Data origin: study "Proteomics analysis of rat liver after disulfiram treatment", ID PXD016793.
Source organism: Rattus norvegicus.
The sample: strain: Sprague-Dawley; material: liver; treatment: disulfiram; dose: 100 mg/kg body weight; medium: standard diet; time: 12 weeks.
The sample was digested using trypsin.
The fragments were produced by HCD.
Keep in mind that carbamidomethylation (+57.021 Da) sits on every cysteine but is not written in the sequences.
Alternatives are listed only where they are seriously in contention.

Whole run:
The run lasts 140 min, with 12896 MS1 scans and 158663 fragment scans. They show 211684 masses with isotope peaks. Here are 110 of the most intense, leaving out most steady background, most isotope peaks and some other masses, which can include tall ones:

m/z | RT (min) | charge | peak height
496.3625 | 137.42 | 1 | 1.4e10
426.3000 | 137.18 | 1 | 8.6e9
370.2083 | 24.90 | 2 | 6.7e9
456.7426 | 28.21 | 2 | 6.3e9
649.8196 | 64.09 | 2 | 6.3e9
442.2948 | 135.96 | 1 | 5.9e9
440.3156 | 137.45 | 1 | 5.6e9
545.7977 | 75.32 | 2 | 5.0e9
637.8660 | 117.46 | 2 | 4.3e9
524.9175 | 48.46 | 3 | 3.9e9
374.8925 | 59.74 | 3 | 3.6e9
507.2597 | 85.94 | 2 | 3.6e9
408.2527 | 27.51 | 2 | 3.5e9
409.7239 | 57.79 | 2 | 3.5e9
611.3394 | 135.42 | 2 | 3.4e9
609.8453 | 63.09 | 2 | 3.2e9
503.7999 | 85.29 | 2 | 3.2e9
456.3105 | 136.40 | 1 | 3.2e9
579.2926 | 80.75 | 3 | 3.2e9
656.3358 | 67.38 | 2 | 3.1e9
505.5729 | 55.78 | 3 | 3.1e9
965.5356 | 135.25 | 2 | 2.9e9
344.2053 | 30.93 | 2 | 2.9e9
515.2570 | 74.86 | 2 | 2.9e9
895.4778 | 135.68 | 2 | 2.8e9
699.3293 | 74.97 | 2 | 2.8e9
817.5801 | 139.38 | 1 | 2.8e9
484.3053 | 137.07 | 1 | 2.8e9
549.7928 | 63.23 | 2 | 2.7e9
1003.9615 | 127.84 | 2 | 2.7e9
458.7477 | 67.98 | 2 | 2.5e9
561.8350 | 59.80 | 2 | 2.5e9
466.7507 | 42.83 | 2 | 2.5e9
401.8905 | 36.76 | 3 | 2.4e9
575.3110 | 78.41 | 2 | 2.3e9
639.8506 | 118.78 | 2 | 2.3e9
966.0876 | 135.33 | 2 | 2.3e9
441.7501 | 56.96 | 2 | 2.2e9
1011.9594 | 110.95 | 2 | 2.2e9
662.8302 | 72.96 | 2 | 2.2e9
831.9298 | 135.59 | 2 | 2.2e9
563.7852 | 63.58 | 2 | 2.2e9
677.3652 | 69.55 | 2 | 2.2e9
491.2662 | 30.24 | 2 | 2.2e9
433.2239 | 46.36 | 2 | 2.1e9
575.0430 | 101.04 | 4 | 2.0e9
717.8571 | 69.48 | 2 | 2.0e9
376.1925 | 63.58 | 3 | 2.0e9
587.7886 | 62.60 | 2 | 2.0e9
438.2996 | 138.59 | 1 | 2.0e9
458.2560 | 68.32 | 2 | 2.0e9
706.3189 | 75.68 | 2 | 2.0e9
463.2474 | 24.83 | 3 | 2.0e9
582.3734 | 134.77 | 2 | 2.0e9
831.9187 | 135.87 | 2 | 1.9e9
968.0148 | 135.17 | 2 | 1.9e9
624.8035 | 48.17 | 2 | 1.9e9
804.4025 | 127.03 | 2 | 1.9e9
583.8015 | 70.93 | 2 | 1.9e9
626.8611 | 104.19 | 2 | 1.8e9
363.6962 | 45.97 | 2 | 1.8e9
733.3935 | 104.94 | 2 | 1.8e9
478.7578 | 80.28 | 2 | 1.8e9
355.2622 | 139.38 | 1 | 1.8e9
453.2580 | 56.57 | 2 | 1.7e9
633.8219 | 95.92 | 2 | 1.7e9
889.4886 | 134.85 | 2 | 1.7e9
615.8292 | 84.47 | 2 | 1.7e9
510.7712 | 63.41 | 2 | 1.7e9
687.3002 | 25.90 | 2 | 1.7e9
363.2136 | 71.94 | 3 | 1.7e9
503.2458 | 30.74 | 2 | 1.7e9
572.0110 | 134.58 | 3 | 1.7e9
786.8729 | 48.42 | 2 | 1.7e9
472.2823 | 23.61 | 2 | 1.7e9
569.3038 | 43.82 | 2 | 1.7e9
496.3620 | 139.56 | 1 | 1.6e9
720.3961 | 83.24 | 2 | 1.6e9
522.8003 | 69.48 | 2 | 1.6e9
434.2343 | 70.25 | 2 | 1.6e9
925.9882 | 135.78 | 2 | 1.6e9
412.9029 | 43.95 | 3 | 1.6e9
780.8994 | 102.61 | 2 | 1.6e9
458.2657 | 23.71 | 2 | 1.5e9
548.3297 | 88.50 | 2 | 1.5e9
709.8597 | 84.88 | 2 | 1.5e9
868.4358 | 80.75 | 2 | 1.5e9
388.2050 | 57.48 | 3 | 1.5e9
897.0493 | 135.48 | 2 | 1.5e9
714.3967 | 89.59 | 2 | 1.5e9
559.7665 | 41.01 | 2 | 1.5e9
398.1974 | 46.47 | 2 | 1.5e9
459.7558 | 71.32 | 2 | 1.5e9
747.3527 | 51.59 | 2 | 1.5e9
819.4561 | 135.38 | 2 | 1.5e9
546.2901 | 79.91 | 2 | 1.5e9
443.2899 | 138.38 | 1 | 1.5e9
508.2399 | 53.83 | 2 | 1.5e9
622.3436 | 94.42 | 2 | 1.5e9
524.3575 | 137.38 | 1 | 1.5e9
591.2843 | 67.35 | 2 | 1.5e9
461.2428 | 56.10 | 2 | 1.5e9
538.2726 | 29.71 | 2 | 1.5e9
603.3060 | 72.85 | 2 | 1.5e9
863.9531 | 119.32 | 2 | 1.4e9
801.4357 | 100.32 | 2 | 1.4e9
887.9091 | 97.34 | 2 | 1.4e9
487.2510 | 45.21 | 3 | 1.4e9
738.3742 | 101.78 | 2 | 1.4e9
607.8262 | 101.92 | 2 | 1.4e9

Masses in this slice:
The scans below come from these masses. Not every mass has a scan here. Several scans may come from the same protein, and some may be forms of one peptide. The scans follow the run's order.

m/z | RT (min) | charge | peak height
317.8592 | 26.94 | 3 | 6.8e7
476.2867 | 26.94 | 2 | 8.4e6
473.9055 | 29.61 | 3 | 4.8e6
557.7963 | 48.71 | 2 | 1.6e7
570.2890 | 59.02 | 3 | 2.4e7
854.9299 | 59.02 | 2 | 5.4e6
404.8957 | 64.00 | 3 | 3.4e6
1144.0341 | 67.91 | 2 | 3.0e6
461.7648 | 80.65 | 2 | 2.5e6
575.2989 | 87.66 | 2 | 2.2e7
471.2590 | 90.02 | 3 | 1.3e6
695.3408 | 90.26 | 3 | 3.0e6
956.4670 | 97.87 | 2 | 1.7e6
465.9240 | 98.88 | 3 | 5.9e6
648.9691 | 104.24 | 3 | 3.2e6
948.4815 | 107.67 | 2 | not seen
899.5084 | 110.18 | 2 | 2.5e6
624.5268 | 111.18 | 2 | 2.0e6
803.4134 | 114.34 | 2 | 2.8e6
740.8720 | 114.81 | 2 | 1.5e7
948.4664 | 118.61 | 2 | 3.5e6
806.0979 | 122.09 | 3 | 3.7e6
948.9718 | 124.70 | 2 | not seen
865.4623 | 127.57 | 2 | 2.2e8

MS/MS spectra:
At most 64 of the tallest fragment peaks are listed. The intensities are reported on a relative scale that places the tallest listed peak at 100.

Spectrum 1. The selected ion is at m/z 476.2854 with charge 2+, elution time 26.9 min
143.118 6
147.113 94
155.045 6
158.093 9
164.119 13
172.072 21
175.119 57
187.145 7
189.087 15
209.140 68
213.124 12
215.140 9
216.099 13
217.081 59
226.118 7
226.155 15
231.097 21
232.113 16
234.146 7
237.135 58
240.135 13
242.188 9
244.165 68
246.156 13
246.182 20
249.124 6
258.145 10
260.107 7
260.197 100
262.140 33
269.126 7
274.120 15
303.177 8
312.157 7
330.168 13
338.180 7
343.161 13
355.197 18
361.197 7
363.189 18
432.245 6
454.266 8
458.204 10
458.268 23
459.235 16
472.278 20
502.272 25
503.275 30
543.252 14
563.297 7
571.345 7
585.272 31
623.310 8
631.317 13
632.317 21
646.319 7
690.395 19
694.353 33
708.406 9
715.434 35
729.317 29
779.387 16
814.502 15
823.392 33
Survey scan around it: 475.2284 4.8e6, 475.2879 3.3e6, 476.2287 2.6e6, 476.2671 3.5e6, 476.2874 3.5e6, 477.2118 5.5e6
Assignments: y1 +K (147.113) | y2 +P (244.165) | y6 (715.434) | y7 +V (814.502) | b2 +HV (237.135) | b3 +T (338.180) | b6 +LKE (708.406) | y2-H2O (226.155) | y3-H2O (355.197) | b6-H2O (690.395) | a2 (209.140) | int. TLKE (472.278)
Peptide: HVTLKEPK
Confidence in the match: 0.99

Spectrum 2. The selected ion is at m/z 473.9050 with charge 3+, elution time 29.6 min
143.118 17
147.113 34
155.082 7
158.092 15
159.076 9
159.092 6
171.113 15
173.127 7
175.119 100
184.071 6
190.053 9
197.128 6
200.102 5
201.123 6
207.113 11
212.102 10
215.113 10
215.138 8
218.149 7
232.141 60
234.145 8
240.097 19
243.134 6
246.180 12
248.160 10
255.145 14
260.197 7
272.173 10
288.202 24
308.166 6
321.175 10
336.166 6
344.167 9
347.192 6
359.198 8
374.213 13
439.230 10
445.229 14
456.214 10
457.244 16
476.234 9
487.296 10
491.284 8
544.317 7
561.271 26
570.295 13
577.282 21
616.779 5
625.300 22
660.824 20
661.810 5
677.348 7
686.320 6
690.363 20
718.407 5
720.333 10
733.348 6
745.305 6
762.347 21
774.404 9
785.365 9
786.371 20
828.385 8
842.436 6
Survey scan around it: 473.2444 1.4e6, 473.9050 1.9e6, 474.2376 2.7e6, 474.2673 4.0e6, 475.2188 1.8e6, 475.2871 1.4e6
Assignments: y1 +R (175.119) | y6 (720.333) | y10^2 (561.271) | y11^2 +Q (625.300) | y12^2 +A (660.824) | b2 +VA (171.113) | y1-NH3 (158.092) | a2 (143.118)
Peptide: VAQSTGRPEMSTR
Confidence in the match: 0.90

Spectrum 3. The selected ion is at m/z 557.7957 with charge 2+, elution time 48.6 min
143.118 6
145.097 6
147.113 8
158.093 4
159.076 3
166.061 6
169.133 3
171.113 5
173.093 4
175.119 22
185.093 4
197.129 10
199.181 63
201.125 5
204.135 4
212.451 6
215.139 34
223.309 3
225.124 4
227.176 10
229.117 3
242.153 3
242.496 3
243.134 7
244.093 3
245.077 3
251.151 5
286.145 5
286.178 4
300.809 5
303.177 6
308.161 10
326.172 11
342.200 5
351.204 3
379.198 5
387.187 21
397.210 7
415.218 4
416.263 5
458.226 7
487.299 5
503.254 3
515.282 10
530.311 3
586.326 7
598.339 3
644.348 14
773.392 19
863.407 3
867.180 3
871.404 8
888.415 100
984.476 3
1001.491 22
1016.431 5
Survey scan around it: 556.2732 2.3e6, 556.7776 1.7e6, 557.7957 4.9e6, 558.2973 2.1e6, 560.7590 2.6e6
Assignments: y1 +R (175.119) | y2 +Q (303.177) | y3 +L (416.263) | y4 +N (530.311) | y5 +N (644.348) | y6 +E (773.392) | y7 +D (888.415) | y8 +I (1001.491) | b2 +II (227.176) | b3 +D (342.200) | y1-NH3 (158.093) | y7-NH3 (871.404) | y8-NH3 (984.476) | a2 (199.181) | int. ID-CO (201.125) | int. ID (229.117) | int. EN (244.093) | int. DE (245.077)
Peptide: IIDENNLQR
Confidence in the match: 0.99

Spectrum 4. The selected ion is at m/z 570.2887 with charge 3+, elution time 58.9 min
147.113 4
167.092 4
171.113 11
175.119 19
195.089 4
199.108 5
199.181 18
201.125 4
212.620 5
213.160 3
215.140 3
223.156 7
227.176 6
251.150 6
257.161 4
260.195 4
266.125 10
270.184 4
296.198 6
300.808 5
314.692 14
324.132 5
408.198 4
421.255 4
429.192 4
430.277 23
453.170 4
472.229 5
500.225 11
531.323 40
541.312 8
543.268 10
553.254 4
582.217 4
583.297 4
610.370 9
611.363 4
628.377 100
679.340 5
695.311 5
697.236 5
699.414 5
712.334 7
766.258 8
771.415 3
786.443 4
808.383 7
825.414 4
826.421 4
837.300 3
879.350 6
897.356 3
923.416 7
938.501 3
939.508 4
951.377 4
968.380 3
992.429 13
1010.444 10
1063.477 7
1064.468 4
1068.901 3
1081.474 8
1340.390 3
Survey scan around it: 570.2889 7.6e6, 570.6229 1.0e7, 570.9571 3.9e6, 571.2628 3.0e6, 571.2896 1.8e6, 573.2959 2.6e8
Assignments: y1 +R (175.119) | y4 +GVV (430.277) | y5 +T (531.323) | y6 +P (628.377) | y6^2 (314.692) | y7 +A (699.414) | y8 +S (786.443) | b2 +LI (227.176) | b4 +GH (421.255) | b6 +EE (679.340) | b7 +E (808.383) | b8 +D (923.416) | b9 +S (1010.444) | b10 +A (1081.474) | y2-NH3 (257.161) | y6-H2O (610.370) | b9-H2O (992.429) | b10-H2O (1063.477) | a2 (199.181) | int. GH-CO (167.092) | int. IG (171.113) | int. GH (195.089) | int. PT (199.108) | int. GHE (324.132) | int. GHEE (453.170)
Peptide: LIGHEEEDSAPTGVVR
Confidence in the match: 0.99

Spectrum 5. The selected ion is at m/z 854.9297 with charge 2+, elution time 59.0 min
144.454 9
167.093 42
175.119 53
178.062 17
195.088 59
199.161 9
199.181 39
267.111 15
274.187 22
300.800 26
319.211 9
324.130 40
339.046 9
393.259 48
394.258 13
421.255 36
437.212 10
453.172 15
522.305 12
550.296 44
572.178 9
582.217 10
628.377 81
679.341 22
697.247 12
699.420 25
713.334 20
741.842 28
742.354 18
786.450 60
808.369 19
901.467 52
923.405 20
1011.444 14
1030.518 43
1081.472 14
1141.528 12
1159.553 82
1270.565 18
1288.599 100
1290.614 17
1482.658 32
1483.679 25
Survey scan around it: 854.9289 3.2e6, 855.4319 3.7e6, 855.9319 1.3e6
Same neutral mass as scan 4, in a different charge state and at about the same time. Shared peaks include that scan's b6, b7, b8, b10, y1, y6, y7 and y8.
Assignments: y1 +R (175.119) | y2 +V (274.187) | y6 (628.377) | y7 +A (699.420) | y8 +S (786.450) | y9 +D (901.467) | y10 +E (1030.518) | y11 +E (1159.553) | y12 +E (1288.599) | y13^2 +H (713.334) | y14 +G (1482.658) | y14^2 (741.842) | b4 (421.255) | b5 +E (550.296) | b6 +E (679.341) | b7 +E (808.369) | b8 +D (923.405) | b10 +SA (1081.472) | y11-H2O (1141.528) | a2 (199.181) | a4 (393.259) | a5 (522.305) | int. GH-CO (167.093) | int. GH (195.088) | int. HE (267.111) | int. GHE (324.130) | int. IGHE (437.212) | int. GHEE (453.172)
Peptide: LIGHEEEDSAPTGVVR
Confidence in the match: 0.99

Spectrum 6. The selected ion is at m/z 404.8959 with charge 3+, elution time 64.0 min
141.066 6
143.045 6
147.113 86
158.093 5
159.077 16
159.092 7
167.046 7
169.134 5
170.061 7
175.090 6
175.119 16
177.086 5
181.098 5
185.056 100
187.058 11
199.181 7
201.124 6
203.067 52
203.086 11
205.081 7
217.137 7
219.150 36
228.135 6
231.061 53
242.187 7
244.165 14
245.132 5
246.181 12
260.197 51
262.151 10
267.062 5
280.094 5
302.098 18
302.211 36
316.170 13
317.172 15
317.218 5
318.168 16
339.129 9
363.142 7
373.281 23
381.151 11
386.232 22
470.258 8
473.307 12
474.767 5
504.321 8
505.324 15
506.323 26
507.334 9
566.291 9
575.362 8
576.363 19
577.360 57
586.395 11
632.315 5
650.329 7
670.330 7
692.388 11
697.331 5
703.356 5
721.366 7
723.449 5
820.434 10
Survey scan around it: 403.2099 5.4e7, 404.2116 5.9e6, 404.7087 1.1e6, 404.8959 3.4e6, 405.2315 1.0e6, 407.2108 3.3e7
Assignments: y1 +K (147.113) | y2 +V (246.181) | y3 +A (317.218) | y5 +GV (473.307) | y6 +L (586.395) | y7 +H (723.449) | y9-H2O^2 (474.767) | a2 (219.150)
Peptide: FVENHLGVAVK
Confidence in the match: 0.99

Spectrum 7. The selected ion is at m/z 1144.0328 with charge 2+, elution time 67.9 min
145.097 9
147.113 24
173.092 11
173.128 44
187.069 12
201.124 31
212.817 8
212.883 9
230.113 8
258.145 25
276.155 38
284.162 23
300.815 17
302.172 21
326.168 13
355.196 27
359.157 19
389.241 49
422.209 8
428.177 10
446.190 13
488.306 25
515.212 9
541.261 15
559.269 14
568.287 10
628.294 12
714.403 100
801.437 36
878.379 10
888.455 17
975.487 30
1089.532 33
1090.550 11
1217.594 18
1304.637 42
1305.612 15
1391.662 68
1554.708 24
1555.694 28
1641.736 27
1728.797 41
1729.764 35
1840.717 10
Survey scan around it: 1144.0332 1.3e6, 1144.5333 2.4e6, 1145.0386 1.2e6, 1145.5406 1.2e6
Assignments: y1 +K (147.113) | y2 +E (276.155) | y3 +I (389.241) | y4 +V (488.306) | y6 +PE (714.403) | y7 +S (801.437) | y8 +S (888.455) | y9 +S (975.487) | y10 +N (1089.532) | y11 +Q (1217.594) | y12 +S (1304.637) | y13 +S (1391.662) | y14 +Y (1554.708) | y15 +S (1641.736) | y16 +S (1728.797) | b2 +SI (201.124) | b3 +T (302.172) | b6 +AGE (559.269) | y2-H2O (258.145) | b3-H2O (284.162) | b4-H2O (355.196) | b6-H2O (541.261) | b7-H2O (628.294) | b9-H2O (878.379) | a2 (173.128) | int. TA-CO (145.097) | int. TA (173.092) | int. GE (187.069) | int. TAG (230.113) | int. PEV (326.168) | int. TAGE (359.157)
Peptide: SITAGESSYSSQNSSSPEVIEK
Confidence in the match: 0.99

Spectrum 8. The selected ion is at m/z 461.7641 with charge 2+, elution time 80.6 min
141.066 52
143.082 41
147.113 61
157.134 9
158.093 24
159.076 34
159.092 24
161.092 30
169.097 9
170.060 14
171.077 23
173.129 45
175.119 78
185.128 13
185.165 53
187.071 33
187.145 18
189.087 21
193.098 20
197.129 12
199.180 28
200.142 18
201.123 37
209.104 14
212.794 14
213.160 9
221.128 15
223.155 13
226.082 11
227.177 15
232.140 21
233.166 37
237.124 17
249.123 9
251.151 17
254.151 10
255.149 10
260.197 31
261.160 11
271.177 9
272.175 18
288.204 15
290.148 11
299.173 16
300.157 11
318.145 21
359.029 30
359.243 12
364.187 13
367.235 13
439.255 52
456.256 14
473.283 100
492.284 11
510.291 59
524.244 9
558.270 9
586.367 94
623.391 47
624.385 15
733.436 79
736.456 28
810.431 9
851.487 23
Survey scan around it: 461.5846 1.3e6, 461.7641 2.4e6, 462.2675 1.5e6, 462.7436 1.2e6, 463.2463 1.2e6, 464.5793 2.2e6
Assignments: y1 +R (175.119) | y2 +L (288.204) | y3 +A (359.243) | y4 +N (473.283) | y5 +I (586.367) | y6 +F (733.436) | b2 +ST (189.087) | y1-NH3 (158.093) | y2-NH3 (271.177) | y4-NH3 (456.256) | b2-H2O (171.077) | b3-H2O (318.145) | a2 (161.092) | int. INA (299.173)
Peptide: STFINALR at M+1
Confidence in the match: 0.99

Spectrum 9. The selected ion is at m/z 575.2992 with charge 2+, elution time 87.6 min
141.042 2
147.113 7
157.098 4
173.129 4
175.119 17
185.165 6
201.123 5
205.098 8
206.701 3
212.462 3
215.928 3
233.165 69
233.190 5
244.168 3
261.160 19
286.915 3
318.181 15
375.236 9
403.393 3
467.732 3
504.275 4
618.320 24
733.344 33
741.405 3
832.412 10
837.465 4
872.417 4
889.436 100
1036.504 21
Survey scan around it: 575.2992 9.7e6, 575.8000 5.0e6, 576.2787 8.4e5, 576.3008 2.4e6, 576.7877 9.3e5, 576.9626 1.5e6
Assignments: y1 +R (175.119) | y3 +SL (375.236) | y4 +E (504.275) | y5 +N (618.320) | y6 +D (733.344) | y7 +V (832.412) | y8 +G (889.436) | y9 +F (1036.504) | b2 +LF (261.160) | b3 +G (318.181) | y8-NH3 (872.417) | a2 (233.165) | int. GV (157.098) | int. SL-CO (173.129) | int. SL (201.123) | int. FG (205.098)
Peptide: LFGVDNESLR
Confidence in the match: 0.99

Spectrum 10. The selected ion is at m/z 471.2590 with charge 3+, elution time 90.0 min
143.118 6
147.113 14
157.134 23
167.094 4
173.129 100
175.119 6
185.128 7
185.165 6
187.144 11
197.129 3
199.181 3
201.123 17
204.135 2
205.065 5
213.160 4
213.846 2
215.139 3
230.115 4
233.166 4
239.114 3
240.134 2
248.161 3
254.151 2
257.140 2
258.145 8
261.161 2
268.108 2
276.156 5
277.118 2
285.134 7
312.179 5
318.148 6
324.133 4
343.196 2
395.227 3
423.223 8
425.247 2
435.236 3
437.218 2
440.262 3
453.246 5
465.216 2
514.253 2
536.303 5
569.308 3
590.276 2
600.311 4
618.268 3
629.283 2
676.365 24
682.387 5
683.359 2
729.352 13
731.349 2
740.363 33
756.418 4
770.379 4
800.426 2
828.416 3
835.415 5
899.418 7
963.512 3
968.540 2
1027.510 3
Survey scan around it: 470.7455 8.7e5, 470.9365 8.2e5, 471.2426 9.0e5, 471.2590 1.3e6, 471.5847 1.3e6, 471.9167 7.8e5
Assignments: y1 +K (147.113) | y2 +T (248.161) | y3 +F (395.227) | y6 +DLM[Oxidation] (770.379) | y7 +E (899.418) | y8 +K (1027.510) | y8^2 (514.253) | b2 +AL (185.128) | y7-CH4SO (835.415) | y8-CH4SO (963.512) | b3-H2O (254.151) | a2 (157.134)
Peptide: ALSLKEDLM[Oxidation]FTK
Confidence in the match: 0.90

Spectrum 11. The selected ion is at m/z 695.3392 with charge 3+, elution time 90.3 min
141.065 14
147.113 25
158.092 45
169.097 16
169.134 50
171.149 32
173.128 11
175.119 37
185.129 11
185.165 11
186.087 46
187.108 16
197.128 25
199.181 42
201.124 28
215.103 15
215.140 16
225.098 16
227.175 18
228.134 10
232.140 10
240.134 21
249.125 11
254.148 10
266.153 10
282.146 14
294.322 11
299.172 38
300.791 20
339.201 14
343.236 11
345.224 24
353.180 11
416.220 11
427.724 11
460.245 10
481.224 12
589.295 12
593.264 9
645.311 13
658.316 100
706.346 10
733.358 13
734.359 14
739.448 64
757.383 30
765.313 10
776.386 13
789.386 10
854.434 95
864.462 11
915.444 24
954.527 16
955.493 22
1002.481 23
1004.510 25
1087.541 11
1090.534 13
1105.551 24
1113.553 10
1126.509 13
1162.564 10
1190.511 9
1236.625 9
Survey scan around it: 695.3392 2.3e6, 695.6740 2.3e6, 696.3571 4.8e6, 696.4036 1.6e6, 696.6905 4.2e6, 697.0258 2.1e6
Assignments: no assignments
Peptide: no peptide assigned

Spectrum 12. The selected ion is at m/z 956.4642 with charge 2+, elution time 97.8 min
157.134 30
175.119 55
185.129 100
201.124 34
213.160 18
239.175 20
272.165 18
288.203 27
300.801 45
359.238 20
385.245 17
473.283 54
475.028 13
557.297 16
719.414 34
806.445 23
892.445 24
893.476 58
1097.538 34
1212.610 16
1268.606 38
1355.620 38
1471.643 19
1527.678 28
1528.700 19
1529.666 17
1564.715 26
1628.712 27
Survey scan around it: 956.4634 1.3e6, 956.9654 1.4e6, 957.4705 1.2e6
Assignments: y1 +R (175.119) | y2 +L (288.203) | y3 +A (359.238) | y4 +N (473.283) | y6 +FV (719.414) | y7 +S (806.445) | y8 +S (893.476) | y10 +GM[Oxidation] (1097.538) | y12 +GN (1268.606) | y13 +S (1355.620) | y15 +GD (1527.678) | y16 +T (1628.712) | b2 +IA (185.129) | b4 +VT (385.245) | b6 +GD (557.297) | a2 (157.134) | int. VT (201.124)
Peptide: IAVTGDSGNGM[Oxidation]SSFVNALR
Confidence in the match: 0.99

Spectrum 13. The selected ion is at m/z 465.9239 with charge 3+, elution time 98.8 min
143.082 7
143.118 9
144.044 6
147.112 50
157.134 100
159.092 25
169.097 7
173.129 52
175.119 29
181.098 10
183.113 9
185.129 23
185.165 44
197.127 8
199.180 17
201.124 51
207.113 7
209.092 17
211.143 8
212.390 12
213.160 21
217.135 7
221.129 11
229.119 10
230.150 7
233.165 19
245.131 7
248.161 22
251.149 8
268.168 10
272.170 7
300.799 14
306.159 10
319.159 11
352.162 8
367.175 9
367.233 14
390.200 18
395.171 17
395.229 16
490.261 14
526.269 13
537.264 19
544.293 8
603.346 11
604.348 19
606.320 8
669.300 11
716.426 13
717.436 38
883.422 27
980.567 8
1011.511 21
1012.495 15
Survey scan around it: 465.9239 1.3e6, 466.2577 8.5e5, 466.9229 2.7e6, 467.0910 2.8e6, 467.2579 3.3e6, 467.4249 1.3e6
Compared with scan 10, this peptide measures about 16.01 Da lighter. Shared peaks include that scan's b2, y1, y2 and y3. Moved by the same mass: scan 10's y7 to 883.422, y8 to 1011.511.
Assignments: y1 +K (147.112) | y2 +T (248.161) | y3 +F (395.229) | y4 +M (526.269) | y7 +EDL (883.422) | y8 +K (1011.511) | y10^2 +SL (606.320) | b2 +AL (185.129) | y2-H2O (230.150) | b4-H2O (367.233) | a2 (157.134)
Peptide: ALSLKEDLMFTK
Confidence in the match: 0.99

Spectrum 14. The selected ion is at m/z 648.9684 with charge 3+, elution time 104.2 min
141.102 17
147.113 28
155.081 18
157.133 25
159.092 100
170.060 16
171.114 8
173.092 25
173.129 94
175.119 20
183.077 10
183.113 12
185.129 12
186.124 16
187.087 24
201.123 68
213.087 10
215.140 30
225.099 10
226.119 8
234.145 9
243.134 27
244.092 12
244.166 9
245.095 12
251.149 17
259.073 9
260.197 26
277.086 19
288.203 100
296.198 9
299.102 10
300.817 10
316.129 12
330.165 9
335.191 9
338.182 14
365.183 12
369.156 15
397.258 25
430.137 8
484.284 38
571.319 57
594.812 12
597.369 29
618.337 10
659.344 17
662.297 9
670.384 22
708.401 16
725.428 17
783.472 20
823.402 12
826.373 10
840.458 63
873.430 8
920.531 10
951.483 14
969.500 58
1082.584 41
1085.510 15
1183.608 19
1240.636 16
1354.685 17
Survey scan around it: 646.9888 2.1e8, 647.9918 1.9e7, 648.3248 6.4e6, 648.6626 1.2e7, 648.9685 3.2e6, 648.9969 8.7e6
Assignments: y1 +R (175.119) | y2 +L (288.203) | y5 +PAD (571.319) | y6 +V (670.384) | y7 +L (783.472) | y8 +H (920.531) | b2-H2O (183.077) | b3-H2O (369.156) | a2 (173.092) | immonium W (159.092)
Peptide: EAWEECGYHLVPADLR
Confidence in the match: 0.90
Looks chimeric with: ISIEM[Oxidation]NGTLEDQLSHLK [z=3] - y1 (147.113) | b2 (201.123) | y2 (260.197) | y3 (397.258) | y4 (484.284) | y5 (597.369) | y6 (725.428) | y7 (840.458) | y8 (969.500) | y9 (1082.584)

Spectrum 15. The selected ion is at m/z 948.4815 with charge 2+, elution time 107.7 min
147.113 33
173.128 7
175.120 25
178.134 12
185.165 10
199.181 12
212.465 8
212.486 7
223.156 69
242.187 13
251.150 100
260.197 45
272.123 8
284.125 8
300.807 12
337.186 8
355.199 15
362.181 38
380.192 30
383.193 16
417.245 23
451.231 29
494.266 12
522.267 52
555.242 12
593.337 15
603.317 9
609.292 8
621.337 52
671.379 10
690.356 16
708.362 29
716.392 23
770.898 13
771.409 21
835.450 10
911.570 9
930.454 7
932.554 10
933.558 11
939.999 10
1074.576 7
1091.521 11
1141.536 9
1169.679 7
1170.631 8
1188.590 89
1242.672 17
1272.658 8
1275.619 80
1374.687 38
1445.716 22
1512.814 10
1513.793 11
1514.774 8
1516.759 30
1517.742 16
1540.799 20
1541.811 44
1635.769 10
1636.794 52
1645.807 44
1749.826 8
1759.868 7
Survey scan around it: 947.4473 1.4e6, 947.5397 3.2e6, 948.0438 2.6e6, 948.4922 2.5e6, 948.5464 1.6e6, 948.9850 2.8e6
Assignments: y1 +R (175.120) | y3 +LE (417.245) | y5 +AD (603.317) | y6 +I (716.392) | y10 (1188.590) | y11 +S (1275.619) | y12 +V (1374.687) | y13 +A (1445.716) | y14 +A (1516.759) | y15 +E (1645.807) | b2 +HL (251.150) | b3 +E (380.192) | b4 +A (451.231) | b5 +A (522.267) | b6 +V (621.337) | b7 +S (708.362) | b3-H2O (362.181) | b7-H2O (690.356) | a2 (223.156) | a6 (593.337) | int. EAA (272.123) | int. AVSP (355.199)
Peptide: HLEAAVSPPYDIADLER
Confidence in the match: 0.99

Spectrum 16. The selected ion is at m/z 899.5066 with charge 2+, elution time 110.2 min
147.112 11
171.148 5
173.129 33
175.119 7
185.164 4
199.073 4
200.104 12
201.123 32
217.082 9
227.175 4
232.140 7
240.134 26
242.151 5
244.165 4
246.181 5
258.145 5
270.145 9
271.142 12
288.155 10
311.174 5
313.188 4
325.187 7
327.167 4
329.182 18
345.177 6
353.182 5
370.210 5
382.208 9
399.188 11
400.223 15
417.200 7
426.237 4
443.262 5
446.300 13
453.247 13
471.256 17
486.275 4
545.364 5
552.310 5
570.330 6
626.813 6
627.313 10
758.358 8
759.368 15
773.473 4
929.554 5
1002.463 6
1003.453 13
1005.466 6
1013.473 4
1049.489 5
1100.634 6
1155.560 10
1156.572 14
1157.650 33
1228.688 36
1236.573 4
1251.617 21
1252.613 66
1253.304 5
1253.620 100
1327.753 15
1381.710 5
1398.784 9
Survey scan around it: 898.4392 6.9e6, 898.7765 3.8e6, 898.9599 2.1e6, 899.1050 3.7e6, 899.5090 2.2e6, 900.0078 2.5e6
Assignments: y1 +K (147.112) | y2 +V (246.181) | y4 +SI (446.300) | y5 +V (545.364) | y7 +EV (773.473) | y9 +GV (929.554) | y11 +GN (1100.634) | y12 +G (1157.650) | y13 +A (1228.688) | y14 +V (1327.753) | y15 +A (1398.784) | b2 +SI (201.123) | b3 +Q (329.182) | b4 +A (400.223) | b5 +A (471.256) | b6 +V (570.330) | b3-H2O (311.174) | b4-H2O (382.208) | b5-H2O (453.247) | b6-H2O (552.310) | a2 (173.129) | a5 (443.262) | int. AAV (242.151) | int. QAA (271.142) | int. IQA (313.188) | int. QAAV (370.210)
Peptide: SIQAAVAGGNGVEVVSIVK
Confidence in the match: 0.99

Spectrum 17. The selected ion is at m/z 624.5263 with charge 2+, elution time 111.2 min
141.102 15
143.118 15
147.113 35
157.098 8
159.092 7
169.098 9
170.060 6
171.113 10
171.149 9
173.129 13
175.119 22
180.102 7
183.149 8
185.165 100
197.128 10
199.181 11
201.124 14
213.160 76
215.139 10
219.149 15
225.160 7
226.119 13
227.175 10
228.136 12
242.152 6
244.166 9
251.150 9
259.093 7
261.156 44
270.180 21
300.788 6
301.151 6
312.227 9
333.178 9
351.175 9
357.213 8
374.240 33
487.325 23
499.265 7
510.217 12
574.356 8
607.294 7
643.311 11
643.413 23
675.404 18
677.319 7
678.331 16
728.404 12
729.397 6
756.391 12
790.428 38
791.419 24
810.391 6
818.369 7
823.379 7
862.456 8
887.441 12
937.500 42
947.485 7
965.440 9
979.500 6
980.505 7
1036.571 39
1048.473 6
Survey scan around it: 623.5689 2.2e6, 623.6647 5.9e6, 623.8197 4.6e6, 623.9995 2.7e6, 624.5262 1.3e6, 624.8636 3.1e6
Assignments: no assignments
Peptide: none found
Part of the spectrum fits: LVVFDTSLQVK [z=2] - y1 (147.113) | b2 (213.160) | b3 (312.227) | y3 (374.240) | y4 (487.325) | y5 (574.356) | y6 (675.404) | y7 (790.428) | y8 (937.500) | y9 (1036.571)

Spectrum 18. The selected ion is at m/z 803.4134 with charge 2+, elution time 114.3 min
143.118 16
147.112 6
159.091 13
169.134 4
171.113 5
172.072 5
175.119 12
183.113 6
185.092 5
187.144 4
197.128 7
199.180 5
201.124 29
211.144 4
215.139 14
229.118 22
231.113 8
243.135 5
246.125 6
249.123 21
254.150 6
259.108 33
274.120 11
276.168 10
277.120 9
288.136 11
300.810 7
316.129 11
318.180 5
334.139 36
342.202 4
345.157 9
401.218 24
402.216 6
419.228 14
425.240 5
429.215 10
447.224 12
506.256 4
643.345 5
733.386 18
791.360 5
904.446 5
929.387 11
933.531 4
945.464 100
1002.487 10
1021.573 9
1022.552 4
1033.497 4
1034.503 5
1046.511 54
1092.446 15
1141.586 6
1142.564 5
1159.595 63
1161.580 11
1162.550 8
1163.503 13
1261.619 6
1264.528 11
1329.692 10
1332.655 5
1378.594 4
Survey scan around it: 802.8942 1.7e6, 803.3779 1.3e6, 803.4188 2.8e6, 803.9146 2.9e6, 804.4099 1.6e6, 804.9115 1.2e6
Assignments: y1 +R (175.119) | y2 +T (276.168) | y4 +TE (506.256) | y6 +NL (733.386) | y8 +PD (945.464) | y9 +T (1046.511) | y10 +L (1159.595) | y12 +GI (1329.692) | b2 +EF (277.120) | b3 +G (334.139) | b4 +I (447.224) | y10-H2O (1141.586) | y10-NH3 (1142.564) | b2-H2O (259.108) | b3-H2O (316.129) | b4-H2O (429.215) | b6-H2O (643.345) | a2 (249.123) | a4 (419.228) | int. GI-CO (143.118) | int. GI (171.113) | int. LT-CO (187.144) | int. LT-H2O (197.128) | int. LT (215.139) | int. FGI (318.180)
Peptide: EFGILTPDNLTETR
Confidence in the match: 0.99

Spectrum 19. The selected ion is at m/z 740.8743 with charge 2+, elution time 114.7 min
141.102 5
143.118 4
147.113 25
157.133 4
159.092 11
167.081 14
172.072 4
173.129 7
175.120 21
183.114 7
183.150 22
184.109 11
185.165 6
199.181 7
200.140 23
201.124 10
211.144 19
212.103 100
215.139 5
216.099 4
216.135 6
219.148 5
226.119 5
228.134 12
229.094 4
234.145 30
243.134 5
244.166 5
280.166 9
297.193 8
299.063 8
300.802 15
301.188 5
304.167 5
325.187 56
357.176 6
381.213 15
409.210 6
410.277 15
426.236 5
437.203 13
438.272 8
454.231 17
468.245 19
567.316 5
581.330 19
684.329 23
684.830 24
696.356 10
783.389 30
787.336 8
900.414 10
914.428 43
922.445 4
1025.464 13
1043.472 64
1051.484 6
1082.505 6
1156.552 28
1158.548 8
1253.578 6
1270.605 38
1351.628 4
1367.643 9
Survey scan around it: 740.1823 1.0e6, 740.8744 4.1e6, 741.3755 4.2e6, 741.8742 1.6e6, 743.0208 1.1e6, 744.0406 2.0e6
Assignments: y1 +K (147.113) | y2 +S (234.145) | y3 +F (381.213) | y4 +S (468.245) | y5 +L (581.330) | y6 +D (696.356) | y7 +S (783.389) | y8 +M (914.428) | y9 +E (1043.472) | y10 +I (1156.552) | y11 +N (1270.605) | y12 +P (1367.643) | y12^2 (684.329) | b2 +IP (211.144) | b3 +N (325.187) | b4 +I (438.272) | b5 +E (567.316) | b8 +MSD (900.414) | y2-H2O (216.135) | y9-H2O (1025.464) | y11-NH3 (1253.578) | a2 (183.150) | a3 (297.193) | a4 (410.277) | int. LS-CO (173.129) | int. LS-H2O (183.114) | int. PN-CO (184.109) | int. NI-CO (200.140) | int. LS (201.124) | int. PN (212.103) | int. IE-CO (215.139) | int. NI (228.134) | int. IE (243.134) | int. NIE (357.176) | int. PNIE (454.231) | y12^2 isotope (684.830)
Peptide: IPNIEMSDLSFSK
Confidence in the match: 0.99

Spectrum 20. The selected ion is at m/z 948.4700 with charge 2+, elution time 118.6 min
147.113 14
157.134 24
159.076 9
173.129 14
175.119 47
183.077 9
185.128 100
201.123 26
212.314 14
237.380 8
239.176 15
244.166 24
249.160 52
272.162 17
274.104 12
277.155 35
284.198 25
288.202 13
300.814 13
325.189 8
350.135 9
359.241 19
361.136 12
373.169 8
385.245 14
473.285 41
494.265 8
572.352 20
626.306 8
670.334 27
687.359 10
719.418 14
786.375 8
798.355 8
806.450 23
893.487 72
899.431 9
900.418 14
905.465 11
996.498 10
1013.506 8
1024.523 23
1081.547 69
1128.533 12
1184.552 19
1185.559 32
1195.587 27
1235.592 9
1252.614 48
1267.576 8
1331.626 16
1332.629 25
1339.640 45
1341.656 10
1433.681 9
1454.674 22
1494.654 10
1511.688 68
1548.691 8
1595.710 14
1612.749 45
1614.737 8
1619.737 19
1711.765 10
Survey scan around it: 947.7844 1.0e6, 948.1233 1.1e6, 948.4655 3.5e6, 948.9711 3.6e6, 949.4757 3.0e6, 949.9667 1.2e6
Relative to scan 12, this peptide measures about 15.99 Da lighter. Recurring here: that scan's b4, y1, y2, y3, y4, y6, y7 and y8. Moved by the same mass: that scan's y10 to 1081.547, y12 to 1252.614, y13 to 1339.640, y15 to 1511.688, y16 to 1612.749.
Assignments: y1 +R (175.119) | y2 +L (288.202) | y3 +A (359.241) | y4 +N (473.285) | y5 +V (572.352) | y6 +F (719.418) | y7 +S (806.450) | y8 +S (893.487) | y9 +M (1024.523) | y10 +G (1081.547) | y11 +N (1195.587) | y12 +G (1252.614) | y13 +S (1339.640) | y13^2 (670.334) | y14 +D (1454.674) | y15 +G (1511.688) | y16 +T (1612.749) | b2 +IA (185.128) | b3 +V (284.198) | b4 +T (385.245) | y12-NH3 (1235.592) | y15-NH3 (1494.654) | y16-NH3 (1595.710) | b7-H2O (626.306) | b9-NH3 (798.355) | a2 (157.134) | int. TG (159.076) | int. VT-CO (173.129) | int. VT (201.123) | int. AVT (272.162) | int. TGD (274.104) | int. TGDS (361.136)
Peptide: IAVTGDSGNGMSSFVNALR
Confidence in the match: 0.99
Looks chimeric with: IYADTFGDINYQEFAK [z=2] - y1 (147.113) | b2 (277.155) | y4 (494.265) | y7 (899.431) | y10 (1184.552) | y11 (1331.626)

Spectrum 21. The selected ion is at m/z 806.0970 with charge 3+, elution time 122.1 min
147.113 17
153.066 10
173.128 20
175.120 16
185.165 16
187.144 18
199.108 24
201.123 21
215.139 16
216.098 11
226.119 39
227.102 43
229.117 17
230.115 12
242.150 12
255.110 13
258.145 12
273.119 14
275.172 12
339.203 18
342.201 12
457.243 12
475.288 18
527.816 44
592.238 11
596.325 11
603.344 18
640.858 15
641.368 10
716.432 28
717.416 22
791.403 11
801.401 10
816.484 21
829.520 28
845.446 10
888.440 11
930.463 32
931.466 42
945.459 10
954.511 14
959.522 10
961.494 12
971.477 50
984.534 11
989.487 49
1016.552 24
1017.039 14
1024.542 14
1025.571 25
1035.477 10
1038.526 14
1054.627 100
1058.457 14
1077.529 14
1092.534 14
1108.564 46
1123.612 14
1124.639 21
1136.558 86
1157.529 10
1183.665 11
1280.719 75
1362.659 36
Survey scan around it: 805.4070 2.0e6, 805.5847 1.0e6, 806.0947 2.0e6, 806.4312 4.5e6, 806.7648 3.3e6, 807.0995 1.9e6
Assignments: y1 +K (147.113) | y2 +Q (275.172) | y4 +SI (475.288) | y5 +Q (603.344) | y6 +L (716.432) | y7 +L (829.520) | y9 +PQ (1054.627) | y9^2 (527.816) | y10 +E (1183.665) | y11 +P (1280.719) | y11^2 (640.858) | b2 +LD (229.117) | b7 (801.401) | b8 +S (888.440) | b9 +T (989.487) | b10 +F (1136.558) | b12 +PE (1362.659) | y2-NH3 (258.145) | b9-H2O (971.477) | a2 (201.123) | a9 (961.494) | a10 (1108.564) | int. PE-CO (199.108) | int. QS (216.098) | int. PQ (226.119) | int. PE (227.102) | int. QL (242.150) | int. PQL (339.203) | int. QSIQ (457.243)
Peptide: LDRDISTSTFPEPQLLQSIQK
Confidence in the match: 0.99

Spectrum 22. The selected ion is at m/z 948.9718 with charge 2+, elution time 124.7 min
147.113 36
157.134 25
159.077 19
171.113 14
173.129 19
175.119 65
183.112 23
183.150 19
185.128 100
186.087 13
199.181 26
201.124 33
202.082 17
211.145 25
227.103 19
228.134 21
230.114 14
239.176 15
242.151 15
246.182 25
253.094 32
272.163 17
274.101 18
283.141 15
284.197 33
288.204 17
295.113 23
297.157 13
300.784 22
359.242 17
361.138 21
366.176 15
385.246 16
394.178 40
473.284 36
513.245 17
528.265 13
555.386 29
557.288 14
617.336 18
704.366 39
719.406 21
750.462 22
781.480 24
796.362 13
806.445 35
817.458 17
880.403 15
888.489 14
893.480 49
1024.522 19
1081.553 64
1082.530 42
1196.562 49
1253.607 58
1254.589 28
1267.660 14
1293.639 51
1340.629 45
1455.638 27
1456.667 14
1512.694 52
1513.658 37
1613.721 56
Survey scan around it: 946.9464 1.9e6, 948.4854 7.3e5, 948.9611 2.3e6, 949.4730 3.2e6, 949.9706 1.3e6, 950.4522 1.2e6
Relative to scan 20, this peptide measures about 1.00 Da heavier. Shared peaks include scan 20's y2, y3, y4, y6, y7, y8, y9 and y10. Shifted by that mass: that scan's y12 to 1253.607, y13 to 1340.629, y15 to 1512.694, y16 to 1613.721.
Assignments: y1 +R (175.119) | y2 +L (288.204) | y3 +A (359.242) | y4 +N (473.284) | y6 +FV (719.406) | y7 +S (806.445) | y8 +S (893.480) | y9 +M (1024.522) | y10 +G (1081.553) | y11 +N[Deamidated] (1196.562) | y12 +G (1253.607) | y13 +S (1340.629) | y14 +D (1455.638) | y15 +G (1512.694) | y16 +T (1613.721) | b2 +IA (185.128) | b3 +V (284.197) | b4 +T (385.246) | b6 +GD (557.288) | a2 (157.134) | int. TG (159.077) | int. AV (171.113) | int. VT-CO (173.129) | int. VT-H2O (183.112) | int. NA (186.087) | int. VT (201.124) | int. AVT (272.163) | int. TGD (274.101) | int. TGDS (361.138)
Peptide: IAVTGDSGN[Deamidated]GMSSFVNALR
Confidence in the match: 0.90

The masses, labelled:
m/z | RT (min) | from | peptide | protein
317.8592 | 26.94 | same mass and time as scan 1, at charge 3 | HVTLKEPK | B2m
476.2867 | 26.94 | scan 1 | HVTLKEPK | B2m
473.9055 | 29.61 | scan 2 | VAQSTGRPEMSTR | Igtp
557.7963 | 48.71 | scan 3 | IIDENNLQR | Igtp
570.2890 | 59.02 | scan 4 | LIGHEEEDSAPTGVVR | Igtp
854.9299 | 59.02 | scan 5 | LIGHEEEDSAPTGVVR | Igtp
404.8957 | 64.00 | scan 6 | FVENHLGVAVK | Adss1
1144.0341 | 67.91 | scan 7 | SITAGESSYSSQNSSSPEVIEK | Igtp
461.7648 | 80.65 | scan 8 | STFINALR at M+1 | Igtp
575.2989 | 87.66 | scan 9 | LFGVDNESLR | Igtp
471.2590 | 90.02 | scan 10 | ALSLKEDLM[Oxidation]FTK | Igtp
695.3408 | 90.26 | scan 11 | unknown | -
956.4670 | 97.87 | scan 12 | IAVTGDSGNGM[Oxidation]SSFVNALR | Igtp
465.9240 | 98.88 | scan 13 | ALSLKEDLMFTK | Igtp
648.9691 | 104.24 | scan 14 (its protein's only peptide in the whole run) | EAWEECGYHLVPADLR | Nudt14 (rests on one peptide)
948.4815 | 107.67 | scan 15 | HLEAAVSPPYDIADLER | Igtp
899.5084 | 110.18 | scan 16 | SIQAAVAGGNGVEVVSIVK | Igtp
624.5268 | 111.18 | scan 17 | unknown | -
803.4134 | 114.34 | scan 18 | EFGILTPDNLTETR | Igtp
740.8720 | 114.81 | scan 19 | IPNIEMSDLSFSK | B2m
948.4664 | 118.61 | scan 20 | IAVTGDSGNGMSSFVNALR | Igtp
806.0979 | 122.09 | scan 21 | LDRDISTSTFPEPQLLQSIQK | Igtp
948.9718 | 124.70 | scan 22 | IAVTGDSGN[Deamidated]GMSSFVNALR | Igtp
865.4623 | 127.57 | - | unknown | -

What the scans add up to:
- Scans 1 and 19: 2 peptides of Beta-2-microglobulin (B2m, P07151). These scans cover residues 66-78 and 104-111 of its 119 residues.
- Scans 2, 3, 4, 5, 7, 8, 9, 10, 12, 13, 15, 16, 18, 20, 21 and 22: 12 peptides of Ac2-233 (Igtp, Q7TPJ1). These scans cover residues 190-197, 544-565, 596-630, 709-729, 793-821, 829-838, 840-852, 1098-1116 and 1332-1354 of its 1431 residues.